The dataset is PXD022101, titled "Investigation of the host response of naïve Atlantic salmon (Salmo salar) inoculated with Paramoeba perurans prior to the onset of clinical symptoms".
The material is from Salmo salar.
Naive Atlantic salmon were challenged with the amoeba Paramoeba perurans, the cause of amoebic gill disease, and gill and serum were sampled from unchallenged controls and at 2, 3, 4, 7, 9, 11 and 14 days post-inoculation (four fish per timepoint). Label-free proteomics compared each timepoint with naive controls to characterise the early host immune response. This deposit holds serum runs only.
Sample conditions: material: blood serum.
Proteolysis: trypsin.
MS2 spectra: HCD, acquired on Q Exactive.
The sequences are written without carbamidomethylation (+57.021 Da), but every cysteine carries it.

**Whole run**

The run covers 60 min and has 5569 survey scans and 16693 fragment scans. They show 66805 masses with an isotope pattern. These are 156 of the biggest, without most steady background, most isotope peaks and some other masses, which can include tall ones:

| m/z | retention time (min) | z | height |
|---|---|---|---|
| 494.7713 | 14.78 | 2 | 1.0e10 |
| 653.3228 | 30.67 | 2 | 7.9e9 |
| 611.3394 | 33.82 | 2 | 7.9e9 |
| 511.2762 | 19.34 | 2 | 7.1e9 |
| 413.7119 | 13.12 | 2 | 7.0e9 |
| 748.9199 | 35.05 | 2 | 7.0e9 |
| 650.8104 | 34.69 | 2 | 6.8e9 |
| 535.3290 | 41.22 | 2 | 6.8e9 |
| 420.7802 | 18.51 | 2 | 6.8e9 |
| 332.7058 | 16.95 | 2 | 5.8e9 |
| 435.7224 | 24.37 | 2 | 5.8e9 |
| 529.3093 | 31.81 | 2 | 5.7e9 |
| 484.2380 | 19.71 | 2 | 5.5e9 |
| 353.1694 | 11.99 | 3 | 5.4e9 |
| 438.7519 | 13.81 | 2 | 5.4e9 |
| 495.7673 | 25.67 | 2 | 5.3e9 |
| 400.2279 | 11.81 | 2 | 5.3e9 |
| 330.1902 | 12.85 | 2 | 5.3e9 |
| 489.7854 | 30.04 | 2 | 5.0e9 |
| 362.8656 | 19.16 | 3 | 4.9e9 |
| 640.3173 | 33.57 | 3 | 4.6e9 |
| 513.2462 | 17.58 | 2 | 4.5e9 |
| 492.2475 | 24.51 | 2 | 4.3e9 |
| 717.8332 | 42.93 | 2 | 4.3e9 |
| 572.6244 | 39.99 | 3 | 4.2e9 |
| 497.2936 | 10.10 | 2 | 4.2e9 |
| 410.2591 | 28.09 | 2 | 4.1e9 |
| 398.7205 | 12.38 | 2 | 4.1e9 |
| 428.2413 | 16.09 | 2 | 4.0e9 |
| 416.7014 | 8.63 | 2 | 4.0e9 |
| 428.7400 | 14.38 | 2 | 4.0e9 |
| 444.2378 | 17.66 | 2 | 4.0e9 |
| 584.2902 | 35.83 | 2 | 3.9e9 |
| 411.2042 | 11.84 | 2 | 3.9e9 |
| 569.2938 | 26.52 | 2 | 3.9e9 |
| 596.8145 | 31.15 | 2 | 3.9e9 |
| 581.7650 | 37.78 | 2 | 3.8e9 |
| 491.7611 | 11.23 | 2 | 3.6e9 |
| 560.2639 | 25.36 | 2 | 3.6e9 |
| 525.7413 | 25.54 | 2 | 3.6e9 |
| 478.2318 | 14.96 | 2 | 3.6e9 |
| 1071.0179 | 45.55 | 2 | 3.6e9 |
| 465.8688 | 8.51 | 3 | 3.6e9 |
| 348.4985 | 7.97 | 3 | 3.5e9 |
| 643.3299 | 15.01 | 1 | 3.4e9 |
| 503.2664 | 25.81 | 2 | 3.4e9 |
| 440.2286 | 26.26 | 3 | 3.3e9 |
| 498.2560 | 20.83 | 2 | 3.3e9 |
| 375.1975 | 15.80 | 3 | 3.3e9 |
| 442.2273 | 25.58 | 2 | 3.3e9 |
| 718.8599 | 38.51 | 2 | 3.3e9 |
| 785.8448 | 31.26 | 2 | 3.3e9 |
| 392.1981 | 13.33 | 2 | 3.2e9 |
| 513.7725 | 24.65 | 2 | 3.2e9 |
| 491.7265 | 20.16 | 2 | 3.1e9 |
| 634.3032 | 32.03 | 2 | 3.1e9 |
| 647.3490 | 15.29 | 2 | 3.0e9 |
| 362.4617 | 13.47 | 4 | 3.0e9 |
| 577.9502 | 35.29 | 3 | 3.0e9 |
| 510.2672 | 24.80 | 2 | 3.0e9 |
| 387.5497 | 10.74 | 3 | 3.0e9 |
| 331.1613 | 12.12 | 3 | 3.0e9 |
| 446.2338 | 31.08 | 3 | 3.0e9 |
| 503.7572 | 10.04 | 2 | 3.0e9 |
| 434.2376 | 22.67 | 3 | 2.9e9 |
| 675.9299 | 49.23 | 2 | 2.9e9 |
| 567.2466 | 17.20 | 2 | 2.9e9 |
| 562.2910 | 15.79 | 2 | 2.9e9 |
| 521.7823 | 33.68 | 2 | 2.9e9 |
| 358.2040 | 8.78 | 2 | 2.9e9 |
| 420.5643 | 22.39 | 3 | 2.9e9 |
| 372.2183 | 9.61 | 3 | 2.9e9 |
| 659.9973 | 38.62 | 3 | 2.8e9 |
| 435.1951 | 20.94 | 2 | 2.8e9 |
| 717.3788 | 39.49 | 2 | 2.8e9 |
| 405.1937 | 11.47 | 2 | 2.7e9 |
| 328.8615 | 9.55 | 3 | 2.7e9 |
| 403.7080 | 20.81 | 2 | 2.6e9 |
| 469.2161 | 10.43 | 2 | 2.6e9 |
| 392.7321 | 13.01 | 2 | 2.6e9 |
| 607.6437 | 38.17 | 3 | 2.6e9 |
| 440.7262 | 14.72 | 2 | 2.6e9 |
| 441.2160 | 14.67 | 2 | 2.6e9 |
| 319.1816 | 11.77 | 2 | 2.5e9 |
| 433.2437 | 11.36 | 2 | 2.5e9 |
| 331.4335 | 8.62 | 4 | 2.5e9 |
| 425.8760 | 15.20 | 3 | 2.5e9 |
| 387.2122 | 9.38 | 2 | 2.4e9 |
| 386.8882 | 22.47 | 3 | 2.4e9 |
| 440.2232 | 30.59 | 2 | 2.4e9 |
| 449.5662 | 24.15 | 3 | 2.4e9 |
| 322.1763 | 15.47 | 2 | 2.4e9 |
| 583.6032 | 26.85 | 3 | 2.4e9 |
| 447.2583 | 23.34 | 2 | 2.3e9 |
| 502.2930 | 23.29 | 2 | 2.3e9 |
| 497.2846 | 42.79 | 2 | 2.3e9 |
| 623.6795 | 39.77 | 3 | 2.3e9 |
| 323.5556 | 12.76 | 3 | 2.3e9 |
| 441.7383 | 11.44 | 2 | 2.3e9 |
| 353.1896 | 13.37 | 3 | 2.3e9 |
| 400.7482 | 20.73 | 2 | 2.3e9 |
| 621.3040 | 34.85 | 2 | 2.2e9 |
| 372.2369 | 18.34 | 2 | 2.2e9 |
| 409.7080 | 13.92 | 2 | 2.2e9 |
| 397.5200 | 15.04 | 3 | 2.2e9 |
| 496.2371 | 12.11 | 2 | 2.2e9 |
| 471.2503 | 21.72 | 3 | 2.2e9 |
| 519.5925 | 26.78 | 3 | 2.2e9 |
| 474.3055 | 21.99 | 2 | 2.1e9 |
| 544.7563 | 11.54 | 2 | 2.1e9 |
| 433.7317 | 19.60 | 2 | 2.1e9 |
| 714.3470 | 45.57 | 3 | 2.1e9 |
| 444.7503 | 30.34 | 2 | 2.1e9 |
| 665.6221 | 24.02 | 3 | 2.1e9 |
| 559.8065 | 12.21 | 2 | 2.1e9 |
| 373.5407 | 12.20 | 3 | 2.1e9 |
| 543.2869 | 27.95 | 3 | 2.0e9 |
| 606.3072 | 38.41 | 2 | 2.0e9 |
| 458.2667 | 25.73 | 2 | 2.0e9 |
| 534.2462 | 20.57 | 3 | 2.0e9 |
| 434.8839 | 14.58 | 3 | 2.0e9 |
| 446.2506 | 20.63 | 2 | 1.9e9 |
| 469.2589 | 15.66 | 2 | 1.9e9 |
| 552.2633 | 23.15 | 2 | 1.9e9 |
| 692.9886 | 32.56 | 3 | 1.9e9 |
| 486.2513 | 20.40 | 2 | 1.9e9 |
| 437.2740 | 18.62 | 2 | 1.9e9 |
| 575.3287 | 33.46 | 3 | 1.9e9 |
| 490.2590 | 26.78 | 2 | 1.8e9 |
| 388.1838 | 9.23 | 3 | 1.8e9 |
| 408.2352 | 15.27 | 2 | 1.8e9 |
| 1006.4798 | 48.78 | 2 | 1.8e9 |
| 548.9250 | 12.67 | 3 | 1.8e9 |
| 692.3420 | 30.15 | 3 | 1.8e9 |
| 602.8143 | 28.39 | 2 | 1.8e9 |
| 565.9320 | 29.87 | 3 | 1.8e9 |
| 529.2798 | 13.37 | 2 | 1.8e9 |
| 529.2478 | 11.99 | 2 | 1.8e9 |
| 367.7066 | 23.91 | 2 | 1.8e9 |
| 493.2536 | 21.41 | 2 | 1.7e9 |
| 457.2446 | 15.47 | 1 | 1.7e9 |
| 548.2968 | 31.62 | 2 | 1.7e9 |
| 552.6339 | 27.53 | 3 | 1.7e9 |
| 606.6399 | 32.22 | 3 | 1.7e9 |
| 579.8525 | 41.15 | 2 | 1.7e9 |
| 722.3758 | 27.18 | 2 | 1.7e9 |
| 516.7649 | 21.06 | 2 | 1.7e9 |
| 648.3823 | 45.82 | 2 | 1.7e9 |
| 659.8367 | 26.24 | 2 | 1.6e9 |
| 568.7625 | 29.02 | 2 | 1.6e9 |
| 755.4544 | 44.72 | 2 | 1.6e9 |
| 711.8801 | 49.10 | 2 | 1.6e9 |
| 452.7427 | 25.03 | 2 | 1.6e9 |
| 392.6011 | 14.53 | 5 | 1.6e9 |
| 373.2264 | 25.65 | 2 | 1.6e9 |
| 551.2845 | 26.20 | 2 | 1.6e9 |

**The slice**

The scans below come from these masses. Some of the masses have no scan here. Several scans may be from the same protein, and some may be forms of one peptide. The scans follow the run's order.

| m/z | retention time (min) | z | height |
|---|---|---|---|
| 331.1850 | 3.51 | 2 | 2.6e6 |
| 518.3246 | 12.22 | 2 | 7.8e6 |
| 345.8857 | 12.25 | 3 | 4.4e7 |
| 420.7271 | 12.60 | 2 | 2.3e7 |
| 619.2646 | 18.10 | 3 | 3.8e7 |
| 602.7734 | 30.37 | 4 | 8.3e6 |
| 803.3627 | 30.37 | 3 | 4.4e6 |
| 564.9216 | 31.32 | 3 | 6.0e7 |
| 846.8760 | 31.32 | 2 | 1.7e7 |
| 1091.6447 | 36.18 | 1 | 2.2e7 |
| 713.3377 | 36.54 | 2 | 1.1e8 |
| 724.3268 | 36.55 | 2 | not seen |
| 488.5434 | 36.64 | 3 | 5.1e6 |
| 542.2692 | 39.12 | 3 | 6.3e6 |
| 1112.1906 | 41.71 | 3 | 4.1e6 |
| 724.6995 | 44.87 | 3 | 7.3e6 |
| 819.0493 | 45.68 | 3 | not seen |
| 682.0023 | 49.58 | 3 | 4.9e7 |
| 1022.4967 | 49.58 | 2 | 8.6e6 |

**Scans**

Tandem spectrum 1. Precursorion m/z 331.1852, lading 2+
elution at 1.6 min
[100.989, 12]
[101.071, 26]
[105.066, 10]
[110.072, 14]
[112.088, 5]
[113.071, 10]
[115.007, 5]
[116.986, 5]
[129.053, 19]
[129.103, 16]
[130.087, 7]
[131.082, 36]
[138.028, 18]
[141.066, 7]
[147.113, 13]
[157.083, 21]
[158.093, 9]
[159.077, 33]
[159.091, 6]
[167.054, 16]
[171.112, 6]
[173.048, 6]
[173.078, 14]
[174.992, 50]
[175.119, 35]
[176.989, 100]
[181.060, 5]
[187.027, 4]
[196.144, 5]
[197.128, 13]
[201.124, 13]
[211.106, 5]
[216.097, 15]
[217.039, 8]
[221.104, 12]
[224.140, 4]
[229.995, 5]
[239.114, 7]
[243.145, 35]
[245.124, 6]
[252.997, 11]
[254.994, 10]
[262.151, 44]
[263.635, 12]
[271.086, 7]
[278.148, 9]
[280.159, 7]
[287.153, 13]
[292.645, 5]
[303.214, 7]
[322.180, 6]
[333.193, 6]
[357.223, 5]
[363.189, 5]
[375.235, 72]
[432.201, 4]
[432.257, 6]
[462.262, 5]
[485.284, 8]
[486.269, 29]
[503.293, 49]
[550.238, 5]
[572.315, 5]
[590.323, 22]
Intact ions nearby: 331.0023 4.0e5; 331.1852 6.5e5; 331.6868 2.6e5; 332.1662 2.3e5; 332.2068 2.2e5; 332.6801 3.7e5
Plausible peptides:
* ASGATVR: medium, 65%
* something unlisted: very low, 35%
From: Uncharacterized protein (LOC106586714, A0ABM3DX14), if the peptide is right
Peaks accounted for: y1 (175.12), y3 (375.24), y5 (503.29), y6 (590.32), b2 (159.08), b3 (216.10), y1-NH3 (158.09), y3-H2O (357.22), y5-H2O (485.28), y5-NH3 (486.27), y5-H2O 2+ (243.15), y6-H2O (572.32), y6-NH3 2+ (287.15), b2-H2O (141.07), a2 (131.08), p-H2O 2+ (322.18), immonium R-NH3 (112.09)

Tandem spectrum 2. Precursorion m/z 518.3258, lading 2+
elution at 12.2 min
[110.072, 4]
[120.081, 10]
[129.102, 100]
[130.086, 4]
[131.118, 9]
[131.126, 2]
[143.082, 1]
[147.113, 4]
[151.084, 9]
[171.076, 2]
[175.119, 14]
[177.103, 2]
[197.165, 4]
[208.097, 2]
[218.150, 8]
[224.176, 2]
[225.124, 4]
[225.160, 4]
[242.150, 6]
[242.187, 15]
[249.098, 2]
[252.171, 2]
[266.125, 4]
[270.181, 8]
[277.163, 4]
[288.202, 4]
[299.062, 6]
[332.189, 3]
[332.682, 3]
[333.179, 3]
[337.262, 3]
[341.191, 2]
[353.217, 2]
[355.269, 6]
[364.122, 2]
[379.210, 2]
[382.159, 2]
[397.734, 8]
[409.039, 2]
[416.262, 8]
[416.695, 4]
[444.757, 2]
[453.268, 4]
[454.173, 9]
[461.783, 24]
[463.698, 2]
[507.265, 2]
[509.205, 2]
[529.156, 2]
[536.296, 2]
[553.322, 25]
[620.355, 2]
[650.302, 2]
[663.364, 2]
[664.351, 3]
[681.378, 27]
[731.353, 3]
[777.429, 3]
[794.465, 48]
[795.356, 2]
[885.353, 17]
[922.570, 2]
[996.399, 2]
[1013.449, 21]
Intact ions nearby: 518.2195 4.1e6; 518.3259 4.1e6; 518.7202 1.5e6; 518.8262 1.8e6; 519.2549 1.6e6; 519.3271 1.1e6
Plausible peptides:
* LKLQHQLR: high, 99%
From: C3/C5 convertase (LOC106563698, A0A1S3L2E5)
Peaks accounted for: y1 (175.12), y2 (288.20), y3 (416.26), y4 (553.32), y4 2+ (277.16), y5 (681.38), y5 2+ (341.19), y6 (794.47), y6 2+ (397.73), y7 (922.57), y7 2+ (461.78), b2 (242.19), b3 (355.27), y4-NH3 (536.30), y5-NH3 (664.35), y5-NH3 2+ (332.68), y6-NH3 (777.43), y7-NH3 2+ (453.27), b2-H2O (224.18), b2-NH3 (225.16), b3-H2O (337.26), int LQ (242.15), int QH (266.13), int LQH (379.21), int LQHQ (507.27), immonium H (110.07)

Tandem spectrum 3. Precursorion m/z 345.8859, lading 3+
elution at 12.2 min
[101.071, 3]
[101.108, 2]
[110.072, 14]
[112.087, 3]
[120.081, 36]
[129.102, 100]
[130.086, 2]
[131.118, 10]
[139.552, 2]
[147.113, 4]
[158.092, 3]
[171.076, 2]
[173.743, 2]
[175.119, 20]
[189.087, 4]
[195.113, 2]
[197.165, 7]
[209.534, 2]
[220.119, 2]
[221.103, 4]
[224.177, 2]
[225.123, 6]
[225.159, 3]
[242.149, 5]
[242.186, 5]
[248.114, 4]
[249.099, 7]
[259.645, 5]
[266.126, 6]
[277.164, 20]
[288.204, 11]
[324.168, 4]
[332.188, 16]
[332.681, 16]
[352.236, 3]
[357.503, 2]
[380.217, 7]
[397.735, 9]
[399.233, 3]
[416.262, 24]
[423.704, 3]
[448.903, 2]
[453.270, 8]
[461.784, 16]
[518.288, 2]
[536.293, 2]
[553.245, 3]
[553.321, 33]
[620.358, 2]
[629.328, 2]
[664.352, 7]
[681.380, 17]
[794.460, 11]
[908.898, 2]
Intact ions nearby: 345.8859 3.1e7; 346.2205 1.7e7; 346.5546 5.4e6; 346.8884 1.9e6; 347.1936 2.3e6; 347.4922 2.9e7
The same neutral mass as scan 2, in a different charge state and at about the same time. Recurring here: that scan's y2, y3, y4, y4 2+, y5, y6, y6 2+ and y7 2+.
Plausible peptides:
* LKLQHQLR: high, 99%
From: C3/C5 convertase (LOC106563698, A0A1S3L2E5)
Peaks accounted for: y1 (175.12), y2 (288.20), y3 (416.26), y4 (553.32), y4 2+ (277.16), y5 (681.38), y6 (794.46), y6 2+ (397.74), y7 2+ (461.78), b2 (242.19), y1-NH3 (158.09), y3-NH3 (399.23), y4-NH3 (536.29), y5-NH3 (664.35), y5-NH3 2+ (332.68), y7-NH3 2+ (453.27), b2-H2O (224.18), b2-NH3 (225.16), int LQ (242.15), int QH (266.13), immonium Q (101.07), immonium K (101.11), immonium H (110.07), immonium R-NH3 (112.09)

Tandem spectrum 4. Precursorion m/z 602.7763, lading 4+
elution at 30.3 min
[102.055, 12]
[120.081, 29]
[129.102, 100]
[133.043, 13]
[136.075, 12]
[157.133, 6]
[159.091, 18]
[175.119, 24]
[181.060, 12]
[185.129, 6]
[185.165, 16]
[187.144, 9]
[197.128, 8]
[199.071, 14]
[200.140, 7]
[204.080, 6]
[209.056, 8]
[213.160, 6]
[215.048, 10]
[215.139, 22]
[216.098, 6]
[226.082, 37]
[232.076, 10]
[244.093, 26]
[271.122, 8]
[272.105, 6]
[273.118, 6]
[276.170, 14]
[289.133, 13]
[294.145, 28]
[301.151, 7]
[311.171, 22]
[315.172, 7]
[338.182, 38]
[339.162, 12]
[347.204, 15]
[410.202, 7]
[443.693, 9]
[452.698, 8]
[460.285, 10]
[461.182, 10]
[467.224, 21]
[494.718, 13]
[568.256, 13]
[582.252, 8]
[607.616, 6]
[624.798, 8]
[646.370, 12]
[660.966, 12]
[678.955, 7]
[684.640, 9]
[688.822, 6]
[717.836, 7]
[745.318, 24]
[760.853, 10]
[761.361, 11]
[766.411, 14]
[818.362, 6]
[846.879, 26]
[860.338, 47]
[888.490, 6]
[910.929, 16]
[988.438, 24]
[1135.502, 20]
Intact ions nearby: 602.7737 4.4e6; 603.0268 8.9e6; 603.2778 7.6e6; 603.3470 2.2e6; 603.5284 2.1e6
Plausible peptides:
* ENIACKGDSGGALFKDYDEYR: high, 99%
From: C3/C5 convertase (LOC106563698, A0A1S3L2E5)
Peaks accounted for: y1 (175.12), y2 (338.18), y3 (467.22), y4 (582.25), y5 (745.32), y6 (860.34), y7 (988.44), y7 2+ (494.72), y8 (1135.50), y8 2+ (568.26), y9 2+ (624.80), y11 2+ (688.82), y13 2+ (760.85), y14 2+ (818.36), y15 2+ (846.88), y16 2+ (910.93), y16 3+ (607.62), y17 3+ (660.97), y18 3+ (684.64), b2 (244.09), b2-H2O (226.08), b3-H2O (339.16), b4-H2O (410.20), a1 (102.06), a2 (216.10), int IA-CO (157.13), int IA (185.13), int AC-CO (204.08), int AC (232.08), int SGGA (273.12), int FK (276.17), int CK (289.13), int KGD (301.15), int CKGD (461.18), immonium F (120.08), immonium C(cam) (133.04), immonium Y (136.08), y13 2+ isotope (761.36)

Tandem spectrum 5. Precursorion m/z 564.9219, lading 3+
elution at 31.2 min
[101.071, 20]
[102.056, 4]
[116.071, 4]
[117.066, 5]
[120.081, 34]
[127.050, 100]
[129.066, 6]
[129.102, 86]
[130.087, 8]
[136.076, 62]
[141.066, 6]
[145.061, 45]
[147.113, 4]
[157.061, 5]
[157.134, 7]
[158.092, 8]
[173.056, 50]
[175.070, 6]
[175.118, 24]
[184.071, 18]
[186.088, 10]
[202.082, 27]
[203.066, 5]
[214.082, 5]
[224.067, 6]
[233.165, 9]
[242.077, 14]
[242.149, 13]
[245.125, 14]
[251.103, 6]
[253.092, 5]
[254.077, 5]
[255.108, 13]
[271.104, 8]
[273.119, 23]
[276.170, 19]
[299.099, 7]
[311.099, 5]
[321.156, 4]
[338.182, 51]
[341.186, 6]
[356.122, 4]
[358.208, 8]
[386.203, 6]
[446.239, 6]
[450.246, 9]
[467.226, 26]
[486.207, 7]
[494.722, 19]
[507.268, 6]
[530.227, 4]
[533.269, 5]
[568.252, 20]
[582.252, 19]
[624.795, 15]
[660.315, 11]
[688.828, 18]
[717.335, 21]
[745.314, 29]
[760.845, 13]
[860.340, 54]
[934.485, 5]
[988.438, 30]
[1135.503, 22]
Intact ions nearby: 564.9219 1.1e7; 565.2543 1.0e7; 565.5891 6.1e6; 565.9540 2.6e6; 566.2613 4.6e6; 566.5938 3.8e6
Against scan 4, this peptide measures about 715.33 Da lighter. The peaks in common include scan 4's y6, y7, y7 2+, y8, y8 2+, y9 2+, y11 2+ and y13 2+.
Plausible peptides:
* GDSGGALFKDYDEYR: high, 99%
From: C3/C5 convertase (LOC106563698, A0A1S3L2E5)
Peaks accounted for: y1 (175.12), y2 (338.18), y3 (467.23), y4 (582.25), y5 (745.31), y6 (860.34), y7 (988.44), y7 2+ (494.72), y8 (1135.50), y8 2+ (568.25), y9 2+ (624.80), y10 2+ (660.32), y11 2+ (688.83), y12 2+ (717.34), y13 2+ (760.85), b2 (173.06), y1-NH3 (158.09), y2-NH3 (321.16), y7-NH3 2+ (486.21), b3-H2O (242.08), b4-H2O (299.10), b5-H2O (356.12), a2 (145.06), int GA-CO (101.07), int GA (129.07), int DS-CO (175.07), int SGG-H2O (184.07), int GGA (186.09), int SGG (202.08), int DS (203.07), int GAL (242.15), int SGGA (273.12), int FK (276.17), immonium E (102.06), immonium F (120.08), immonium Y (136.08)

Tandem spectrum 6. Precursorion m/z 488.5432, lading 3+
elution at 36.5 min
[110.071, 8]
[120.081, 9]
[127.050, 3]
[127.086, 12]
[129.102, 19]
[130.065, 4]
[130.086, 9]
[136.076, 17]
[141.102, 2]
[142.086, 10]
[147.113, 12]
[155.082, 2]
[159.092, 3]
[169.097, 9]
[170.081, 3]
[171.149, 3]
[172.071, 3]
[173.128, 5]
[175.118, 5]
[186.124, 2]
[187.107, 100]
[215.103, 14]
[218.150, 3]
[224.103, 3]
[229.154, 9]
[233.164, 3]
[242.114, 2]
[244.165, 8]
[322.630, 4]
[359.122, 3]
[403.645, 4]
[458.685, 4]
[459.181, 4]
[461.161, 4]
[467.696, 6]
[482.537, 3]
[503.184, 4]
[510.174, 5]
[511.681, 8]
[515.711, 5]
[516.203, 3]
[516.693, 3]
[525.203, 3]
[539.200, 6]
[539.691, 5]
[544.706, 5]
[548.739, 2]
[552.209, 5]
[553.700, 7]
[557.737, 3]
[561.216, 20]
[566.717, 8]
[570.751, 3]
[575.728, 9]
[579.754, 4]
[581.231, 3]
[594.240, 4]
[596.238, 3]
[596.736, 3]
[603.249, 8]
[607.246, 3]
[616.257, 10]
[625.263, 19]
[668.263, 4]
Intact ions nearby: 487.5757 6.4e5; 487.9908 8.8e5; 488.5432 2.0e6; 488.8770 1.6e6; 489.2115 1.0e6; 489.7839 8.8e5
Plausible peptides:
* DVVTDNFLCTGGK + a calcium ion in place of two protons (+37.947 Da) (site open): very low, 35%
* something unlisted: medium, 65%
From: C3/C5 convertase (LOC106563698, A0A1S3L2E5), if the peptide is right
Peaks accounted for: y1 (147.11), y9 2+ (525.20), y10 2+ (575.73), y11 2+ (625.26), b2 (215.10), y1-H2O (129.10), y1-NH3 (130.09), y2-H2O (186.12), y9-H2O 2+ (516.20), y9-NH3 2+ (516.69), y10-H2O 2+ (566.72), y11-H2O 2+ (616.26), a2 (187.11), p-H2O 3+ (482.54), immonium F (120.08)

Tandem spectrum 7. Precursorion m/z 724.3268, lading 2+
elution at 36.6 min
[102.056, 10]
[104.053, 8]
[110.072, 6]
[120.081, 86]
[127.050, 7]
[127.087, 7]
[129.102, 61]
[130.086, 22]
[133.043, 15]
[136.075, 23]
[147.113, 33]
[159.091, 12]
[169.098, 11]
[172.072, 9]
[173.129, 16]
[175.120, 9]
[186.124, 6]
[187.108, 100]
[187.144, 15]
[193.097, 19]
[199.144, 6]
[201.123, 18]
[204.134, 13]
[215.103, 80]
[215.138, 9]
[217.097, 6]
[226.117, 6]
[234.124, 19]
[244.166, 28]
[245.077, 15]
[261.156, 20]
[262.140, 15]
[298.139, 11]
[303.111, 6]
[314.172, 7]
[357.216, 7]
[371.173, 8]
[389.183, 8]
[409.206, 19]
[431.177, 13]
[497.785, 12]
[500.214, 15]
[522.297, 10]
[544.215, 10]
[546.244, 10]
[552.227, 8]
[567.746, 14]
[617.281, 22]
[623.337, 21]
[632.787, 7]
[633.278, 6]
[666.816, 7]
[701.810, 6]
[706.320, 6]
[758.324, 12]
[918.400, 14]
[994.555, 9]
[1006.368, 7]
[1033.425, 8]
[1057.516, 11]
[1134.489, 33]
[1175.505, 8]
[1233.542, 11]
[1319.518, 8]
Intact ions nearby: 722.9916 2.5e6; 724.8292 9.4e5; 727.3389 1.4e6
Plausible peptides:
* DVVTDNFLCTGGK with a sodium ion in place of a proton (+21.982 Da) (unlocalised): fairly high, 90%
From: C3/C5 convertase (LOC106563698, A0A1S3L2E5)
Peaks accounted for: y1 (147.11), y2 (204.13), y3 (261.16), y10 (1134.49), y10 2+ (567.75), y11 2+ (617.28), y12 2+ (666.82), b2 (215.10), b3 (314.17), b5 (552.23), y1-H2O (129.10), y1-NH3 (130.09), y2-H2O (186.12), a2 (187.11), int VT-CO (173.13), int VV (199.14), int VT (201.12), immonium F (120.08), immonium C(cam) (133.04)

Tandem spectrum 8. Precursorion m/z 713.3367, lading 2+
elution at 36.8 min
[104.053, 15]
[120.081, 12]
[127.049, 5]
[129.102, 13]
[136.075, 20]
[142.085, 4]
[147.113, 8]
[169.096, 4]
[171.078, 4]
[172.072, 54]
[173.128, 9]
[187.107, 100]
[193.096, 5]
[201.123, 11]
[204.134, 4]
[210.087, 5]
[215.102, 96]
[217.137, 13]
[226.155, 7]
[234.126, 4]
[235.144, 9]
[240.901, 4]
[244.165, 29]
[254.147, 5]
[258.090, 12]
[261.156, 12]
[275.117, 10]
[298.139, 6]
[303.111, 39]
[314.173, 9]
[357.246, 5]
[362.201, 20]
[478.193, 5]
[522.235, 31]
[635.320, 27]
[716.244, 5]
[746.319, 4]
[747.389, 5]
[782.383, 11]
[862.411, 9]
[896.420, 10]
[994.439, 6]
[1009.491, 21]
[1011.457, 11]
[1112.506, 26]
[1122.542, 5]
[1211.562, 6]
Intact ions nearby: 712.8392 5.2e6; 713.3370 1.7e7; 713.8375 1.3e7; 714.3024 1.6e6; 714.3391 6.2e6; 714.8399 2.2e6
Compared with scan 7, this peptide measures about 21.98 Da lighter. Recurring here: that scan's b2, b3, y1, y2 and y3. Moved by the same mass: that scan's y10 to 1112.51.
Plausible peptides:
* DVVTDNFLCTGGK: high, 99%
From: C3/C5 convertase (LOC106563698, A0A1S3L2E5)
Peaks accounted for: y1 (147.11), y2 (204.13), y3 (261.16), y4 (362.20), y5 (522.24), y6 (635.32), y7 (782.38), y8 (896.42), y9 (1011.46), y10 (1112.51), y11 (1211.56), b2 (215.10), b3 (314.17), y1-H2O (129.10), y9-NH3 (994.44), a2 (187.11), int VT-CO (173.13), int VT (201.12), int TDNF (478.19), immonium F (120.08)

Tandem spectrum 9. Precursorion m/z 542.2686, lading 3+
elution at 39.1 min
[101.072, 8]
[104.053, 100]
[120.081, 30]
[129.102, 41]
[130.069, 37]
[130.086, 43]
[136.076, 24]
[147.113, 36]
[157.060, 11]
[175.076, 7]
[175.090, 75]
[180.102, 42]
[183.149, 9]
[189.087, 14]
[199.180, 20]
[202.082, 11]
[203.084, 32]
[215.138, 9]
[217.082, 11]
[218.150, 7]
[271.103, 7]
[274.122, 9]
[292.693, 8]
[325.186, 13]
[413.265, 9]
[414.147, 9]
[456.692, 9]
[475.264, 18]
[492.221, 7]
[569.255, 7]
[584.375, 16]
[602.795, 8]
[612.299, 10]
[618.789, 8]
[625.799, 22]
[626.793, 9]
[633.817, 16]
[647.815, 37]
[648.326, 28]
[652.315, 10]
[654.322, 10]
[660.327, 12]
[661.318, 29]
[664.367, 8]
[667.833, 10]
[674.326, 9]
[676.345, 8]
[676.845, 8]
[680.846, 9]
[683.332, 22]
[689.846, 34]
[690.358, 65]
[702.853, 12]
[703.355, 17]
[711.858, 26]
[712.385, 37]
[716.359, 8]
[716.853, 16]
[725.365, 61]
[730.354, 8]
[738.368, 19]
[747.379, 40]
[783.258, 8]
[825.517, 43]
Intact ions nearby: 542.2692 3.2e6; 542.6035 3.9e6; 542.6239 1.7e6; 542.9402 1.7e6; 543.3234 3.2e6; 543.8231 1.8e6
Plausible peptides:
* MAATEVEGITPLNLK with a calcium ion in place of two protons (+37.947 Da) (unlocalised): low, 40%
* something unlisted: low, 60%
From: C3/C5 convertase (LOC106563698, A0A1S3L2E5), if the peptide is right
Peaks accounted for: y1 (147.11), y5 (584.38), y5 2+ (292.69), y12 2+ (676.35), y13 2+ (711.86), y14 2+ (747.38), b2 (203.08), b3 (274.12), y1-H2O (129.10), y1-NH3 (130.09), y12-NH3 2+ (667.83), y13-H2O 2+ (702.85), y14-H2O 2+ (738.37), a2 (175.09), int PLN (325.19), immonium M (104.05), y12 2+ isotope (676.85), y13-H2O 2+ isotope (703.36)

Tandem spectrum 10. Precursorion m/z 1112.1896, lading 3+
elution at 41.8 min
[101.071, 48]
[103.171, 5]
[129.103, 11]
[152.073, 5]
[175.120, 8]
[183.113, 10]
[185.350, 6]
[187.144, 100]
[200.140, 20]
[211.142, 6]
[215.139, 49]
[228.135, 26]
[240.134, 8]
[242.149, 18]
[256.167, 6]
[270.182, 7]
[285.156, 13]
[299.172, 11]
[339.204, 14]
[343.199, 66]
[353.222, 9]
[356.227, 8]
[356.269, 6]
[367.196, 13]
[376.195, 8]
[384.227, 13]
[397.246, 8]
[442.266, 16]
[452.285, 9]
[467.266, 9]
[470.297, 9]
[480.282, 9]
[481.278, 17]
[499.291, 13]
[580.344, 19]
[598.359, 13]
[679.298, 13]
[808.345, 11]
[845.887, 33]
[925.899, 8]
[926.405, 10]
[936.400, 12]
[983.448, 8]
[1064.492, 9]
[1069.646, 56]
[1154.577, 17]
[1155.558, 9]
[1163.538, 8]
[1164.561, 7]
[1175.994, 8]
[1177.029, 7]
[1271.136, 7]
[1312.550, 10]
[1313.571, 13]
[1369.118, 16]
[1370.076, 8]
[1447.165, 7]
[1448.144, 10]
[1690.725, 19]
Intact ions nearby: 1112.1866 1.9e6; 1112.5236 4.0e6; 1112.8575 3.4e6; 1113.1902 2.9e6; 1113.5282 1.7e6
Plausible peptides:
* TIQVGVISWGTNDLCPGGNSDVKQESSENSR: high, 99%
From: C3/C5 convertase (LOC106563698, A0A1S3L2E5)
Peaks accounted for: y1 (175.12), y3 (376.20), y6 (679.30), y7 (808.35), y8 (936.40), y9 (1064.49), y16 2+ (845.89), y17 2+ (925.90), y22 2+ (1175.99), y24 2+ (1312.55), y25 2+ (1369.12), y27 2+ (1447.17), b2 (215.14), b3 (343.20), b4 (442.27), b5 (499.29), b6 (598.36), b5-H2O (481.28), b6-H2O (580.34), a2 (187.14), int QV-CO (200.14), int QV (228.14), int IQ (242.15), int VGV (256.17), int GVI (270.18), int QVG (285.16), int VKQ (356.23), int QVGV (384.23), immonium Q (101.07), y17 2+ isotope (926.41)

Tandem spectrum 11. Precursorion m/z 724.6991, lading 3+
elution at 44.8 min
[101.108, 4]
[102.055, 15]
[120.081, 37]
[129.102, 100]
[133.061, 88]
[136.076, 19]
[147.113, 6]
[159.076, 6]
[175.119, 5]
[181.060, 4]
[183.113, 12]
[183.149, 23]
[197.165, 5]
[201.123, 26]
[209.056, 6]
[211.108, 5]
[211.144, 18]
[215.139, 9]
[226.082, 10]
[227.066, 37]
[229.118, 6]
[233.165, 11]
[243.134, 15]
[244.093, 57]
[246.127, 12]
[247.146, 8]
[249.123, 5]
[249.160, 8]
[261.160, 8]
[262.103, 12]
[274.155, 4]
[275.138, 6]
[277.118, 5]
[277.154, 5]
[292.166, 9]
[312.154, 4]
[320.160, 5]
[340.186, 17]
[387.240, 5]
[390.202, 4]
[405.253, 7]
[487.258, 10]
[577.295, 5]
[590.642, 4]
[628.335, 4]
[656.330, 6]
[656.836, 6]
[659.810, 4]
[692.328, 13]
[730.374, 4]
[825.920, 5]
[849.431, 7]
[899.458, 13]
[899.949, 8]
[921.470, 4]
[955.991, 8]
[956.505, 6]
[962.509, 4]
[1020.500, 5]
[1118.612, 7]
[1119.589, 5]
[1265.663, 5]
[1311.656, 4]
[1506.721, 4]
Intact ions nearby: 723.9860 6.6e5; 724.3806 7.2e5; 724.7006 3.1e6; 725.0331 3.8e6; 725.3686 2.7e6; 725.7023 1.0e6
Plausible peptides:
* KYLGDDTKDFKPLEFLEN: high, 99%
From: C3/C5 convertase (LOC106563698, A0A1S3L2E5)
Peaks accounted for: y1 (133.06), y2 (262.10), b2 (292.17), b3 (405.25), b5 (577.30), b6 (692.33), b8 (921.47), b11 (1311.66), b11 2+ (656.33), b14 2+ (825.92), b15 2+ (899.46), b16 2+ (955.99), y2-H2O (244.09), y9-NH3 (1119.59), b2-H2O (274.16), b2-NH3 (275.14), b3-H2O (387.24), a1 (101.11), int PL-CO (183.15), int PL (211.14), int LE-CO (215.14), int FL-CO (233.17), int LE (243.13), int EF-CO (249.12), int YL-CO (249.16), int FL (261.16), int EF (277.12), int YL (277.15), int PLE (340.19), int LEF (390.20), int PLEF (487.26), immonium E (102.06), immonium F (120.08), immonium Y (136.08), b11 2+ isotope (656.84)

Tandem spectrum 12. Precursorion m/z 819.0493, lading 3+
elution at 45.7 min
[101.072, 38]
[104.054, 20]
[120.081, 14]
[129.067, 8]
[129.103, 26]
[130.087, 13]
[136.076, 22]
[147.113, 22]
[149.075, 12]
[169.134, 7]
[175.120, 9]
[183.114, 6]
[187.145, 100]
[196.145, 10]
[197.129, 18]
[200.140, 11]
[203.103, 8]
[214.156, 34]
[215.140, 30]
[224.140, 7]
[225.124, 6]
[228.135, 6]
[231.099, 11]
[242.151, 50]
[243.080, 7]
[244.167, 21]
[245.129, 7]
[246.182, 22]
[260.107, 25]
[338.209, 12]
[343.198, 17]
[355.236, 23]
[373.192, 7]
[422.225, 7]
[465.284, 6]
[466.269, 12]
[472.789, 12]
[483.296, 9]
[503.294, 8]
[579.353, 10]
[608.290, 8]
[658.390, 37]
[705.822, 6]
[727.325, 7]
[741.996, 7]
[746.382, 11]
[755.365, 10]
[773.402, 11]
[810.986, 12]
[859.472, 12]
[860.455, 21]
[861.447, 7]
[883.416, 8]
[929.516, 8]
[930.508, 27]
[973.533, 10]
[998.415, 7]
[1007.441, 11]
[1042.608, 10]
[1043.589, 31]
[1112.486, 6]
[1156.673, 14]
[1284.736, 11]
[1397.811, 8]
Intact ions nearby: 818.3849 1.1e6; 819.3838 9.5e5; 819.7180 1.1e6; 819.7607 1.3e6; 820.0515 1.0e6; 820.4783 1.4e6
Plausible peptides:
* TIQVGVISWGTNDLCPGGNSDVK plus a potassium ion in place of a proton (+37.956 Da), site not determined: low, 40%
* something unlisted: low, 60%
From: C3/C5 convertase (LOC106563698, A0A1S3L2E5), if the peptide is right
Peaks accounted for: y1 (147.11), y2 (246.18), y19 2+ (1007.44), b2 (215.14), b3 (343.20), y1-H2O (129.10), y1-NH3 (130.09), y8-H2O (755.37), y21-NH3 2+ (1112.49), b2-H2O (197.13), a2 (187.15), immonium Q (101.07)

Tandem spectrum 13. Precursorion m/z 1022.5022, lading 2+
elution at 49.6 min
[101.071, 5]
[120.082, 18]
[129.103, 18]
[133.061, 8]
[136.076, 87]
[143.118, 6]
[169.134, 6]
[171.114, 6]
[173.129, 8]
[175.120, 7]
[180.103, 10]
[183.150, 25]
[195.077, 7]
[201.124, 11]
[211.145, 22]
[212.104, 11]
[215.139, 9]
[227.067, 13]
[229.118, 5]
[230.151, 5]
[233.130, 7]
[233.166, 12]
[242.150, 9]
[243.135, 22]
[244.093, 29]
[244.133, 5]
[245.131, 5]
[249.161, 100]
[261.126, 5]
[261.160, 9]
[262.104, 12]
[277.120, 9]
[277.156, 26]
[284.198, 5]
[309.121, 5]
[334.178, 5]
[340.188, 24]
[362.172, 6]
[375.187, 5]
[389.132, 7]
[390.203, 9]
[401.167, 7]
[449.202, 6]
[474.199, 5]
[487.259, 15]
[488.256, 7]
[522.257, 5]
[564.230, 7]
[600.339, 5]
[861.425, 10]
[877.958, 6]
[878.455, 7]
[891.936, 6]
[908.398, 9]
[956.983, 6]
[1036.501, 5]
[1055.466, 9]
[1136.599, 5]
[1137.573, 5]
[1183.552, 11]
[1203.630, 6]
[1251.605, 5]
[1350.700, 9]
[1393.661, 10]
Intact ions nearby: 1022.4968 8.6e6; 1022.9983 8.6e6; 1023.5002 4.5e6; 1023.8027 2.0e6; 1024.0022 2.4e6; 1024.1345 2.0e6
Against scan 11, this peptide measures about 128.09 Da lighter. The peaks in common include that scan's y1 and y2. Shifted by that mass, divided by the ion's charge: that scan's b5 to 449.20 (b4 here), b6 to 564.23 (b5 here), b11 to 1183.55 (b10 here), b16 2+ to 891.94 (b15 2+ here).
Plausible peptides:
* YLGDDTKDFKPLEFLEN: high, 99%
From: C3/C5 convertase (LOC106563698, A0A1S3L2E5)
Peaks accounted for: y1 (133.06), y2 (262.10), y3 (375.19), y4 (522.26), y7 (861.43), y9 (1136.60), y10 (1251.61), b2 (277.16), b3 (334.18), b4 (449.20), b5 (564.23), b8 (908.40), b9 (1055.47), b10 (1183.55), b15 2+ (891.94), y2-H2O (244.09), a2 (249.16), int LG-CO (143.12), int LG (171.11), int PL-CO (183.15), int PL (211.15), int LE-CO (215.14), int TK (230.15), int FL-CO (233.17), int LE (243.14), int FL (261.16), int EF (277.12), int PLE (340.19), int GDDT (389.13), int LEF (390.20), int LGDD (401.17), int PLEFL (600.34), immonium F (120.08), immonium Y (136.08)

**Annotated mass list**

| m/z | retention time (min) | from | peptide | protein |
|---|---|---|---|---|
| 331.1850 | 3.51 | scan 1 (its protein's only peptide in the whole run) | ASGATVR (uncertain) | Uncharacterized protein (A0ABM3DX14), if the peptide is right (rests on one peptide) |
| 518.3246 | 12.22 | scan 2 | LKLQHQLR | C3/C5 convertase (A0A1S3L2E5) |
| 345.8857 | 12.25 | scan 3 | LKLQHQLR | C3/C5 convertase (A0A1S3L2E5) |
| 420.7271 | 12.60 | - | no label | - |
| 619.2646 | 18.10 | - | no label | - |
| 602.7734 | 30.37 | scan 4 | ENIACKGDSGGALFKDYDEYR | C3/C5 convertase (A0A1S3L2E5) |
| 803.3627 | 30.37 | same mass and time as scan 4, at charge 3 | ENIACKGDSGGALFKDYDEYR | C3/C5 convertase (A0A1S3L2E5) |
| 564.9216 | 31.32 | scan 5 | GDSGGALFKDYDEYR | C3/C5 convertase (A0A1S3L2E5) |
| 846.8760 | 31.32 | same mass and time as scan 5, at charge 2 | GDSGGALFKDYDEYR | C3/C5 convertase (A0A1S3L2E5) |
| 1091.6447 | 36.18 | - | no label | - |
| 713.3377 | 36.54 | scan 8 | DVVTDNFLCTGGK | C3/C5 convertase (A0A1S3L2E5) |
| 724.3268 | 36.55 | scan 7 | DVVTDNFLCTGGK with a sodium ion in place of a proton (+21.982 Da) (unlocalised) | C3/C5 convertase (A0A1S3L2E5) |
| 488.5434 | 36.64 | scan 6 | DVVTDNFLCTGGK with a calcium ion in place of two protons (+37.947 Da); the site is not settled (only a guess) | C3/C5 convertase (A0A1S3L2E5), if the peptide is right |
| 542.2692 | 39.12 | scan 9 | MAATEVEGITPLNLK + a calcium ion in place of two protons (+37.947 Da) (site open) (only a guess) | C3/C5 convertase (A0A1S3L2E5), if the peptide is right |
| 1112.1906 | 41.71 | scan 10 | TIQVGVISWGTNDLCPGGNSDVKQESSENSR | C3/C5 convertase (A0A1S3L2E5) |
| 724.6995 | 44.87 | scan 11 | KYLGDDTKDFKPLEFLEN | C3/C5 convertase (A0A1S3L2E5) |
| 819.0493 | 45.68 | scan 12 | TIQVGVISWGTNDLCPGGNSDVK + a potassium ion in place of a proton (+37.956 Da) (site open) (only a guess) | C3/C5 convertase (A0A1S3L2E5), if the peptide is right |
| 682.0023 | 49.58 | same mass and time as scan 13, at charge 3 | YLGDDTKDFKPLEFLEN | C3/C5 convertase (A0A1S3L2E5) |
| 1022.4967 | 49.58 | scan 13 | YLGDDTKDFKPLEFLEN | C3/C5 convertase (A0A1S3L2E5) |

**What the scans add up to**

- Scans 2, 3, 4, 5, 7, 8, 10, 11 and 13: 7 peptides of C3/C5 convertase (LOC106563698, A0A1S3L2E5). These scans cover residues 645-652, 673-685, 690-741 and 756-773 of its 773 residues. Scans 6, 9 and 12 may belong here too.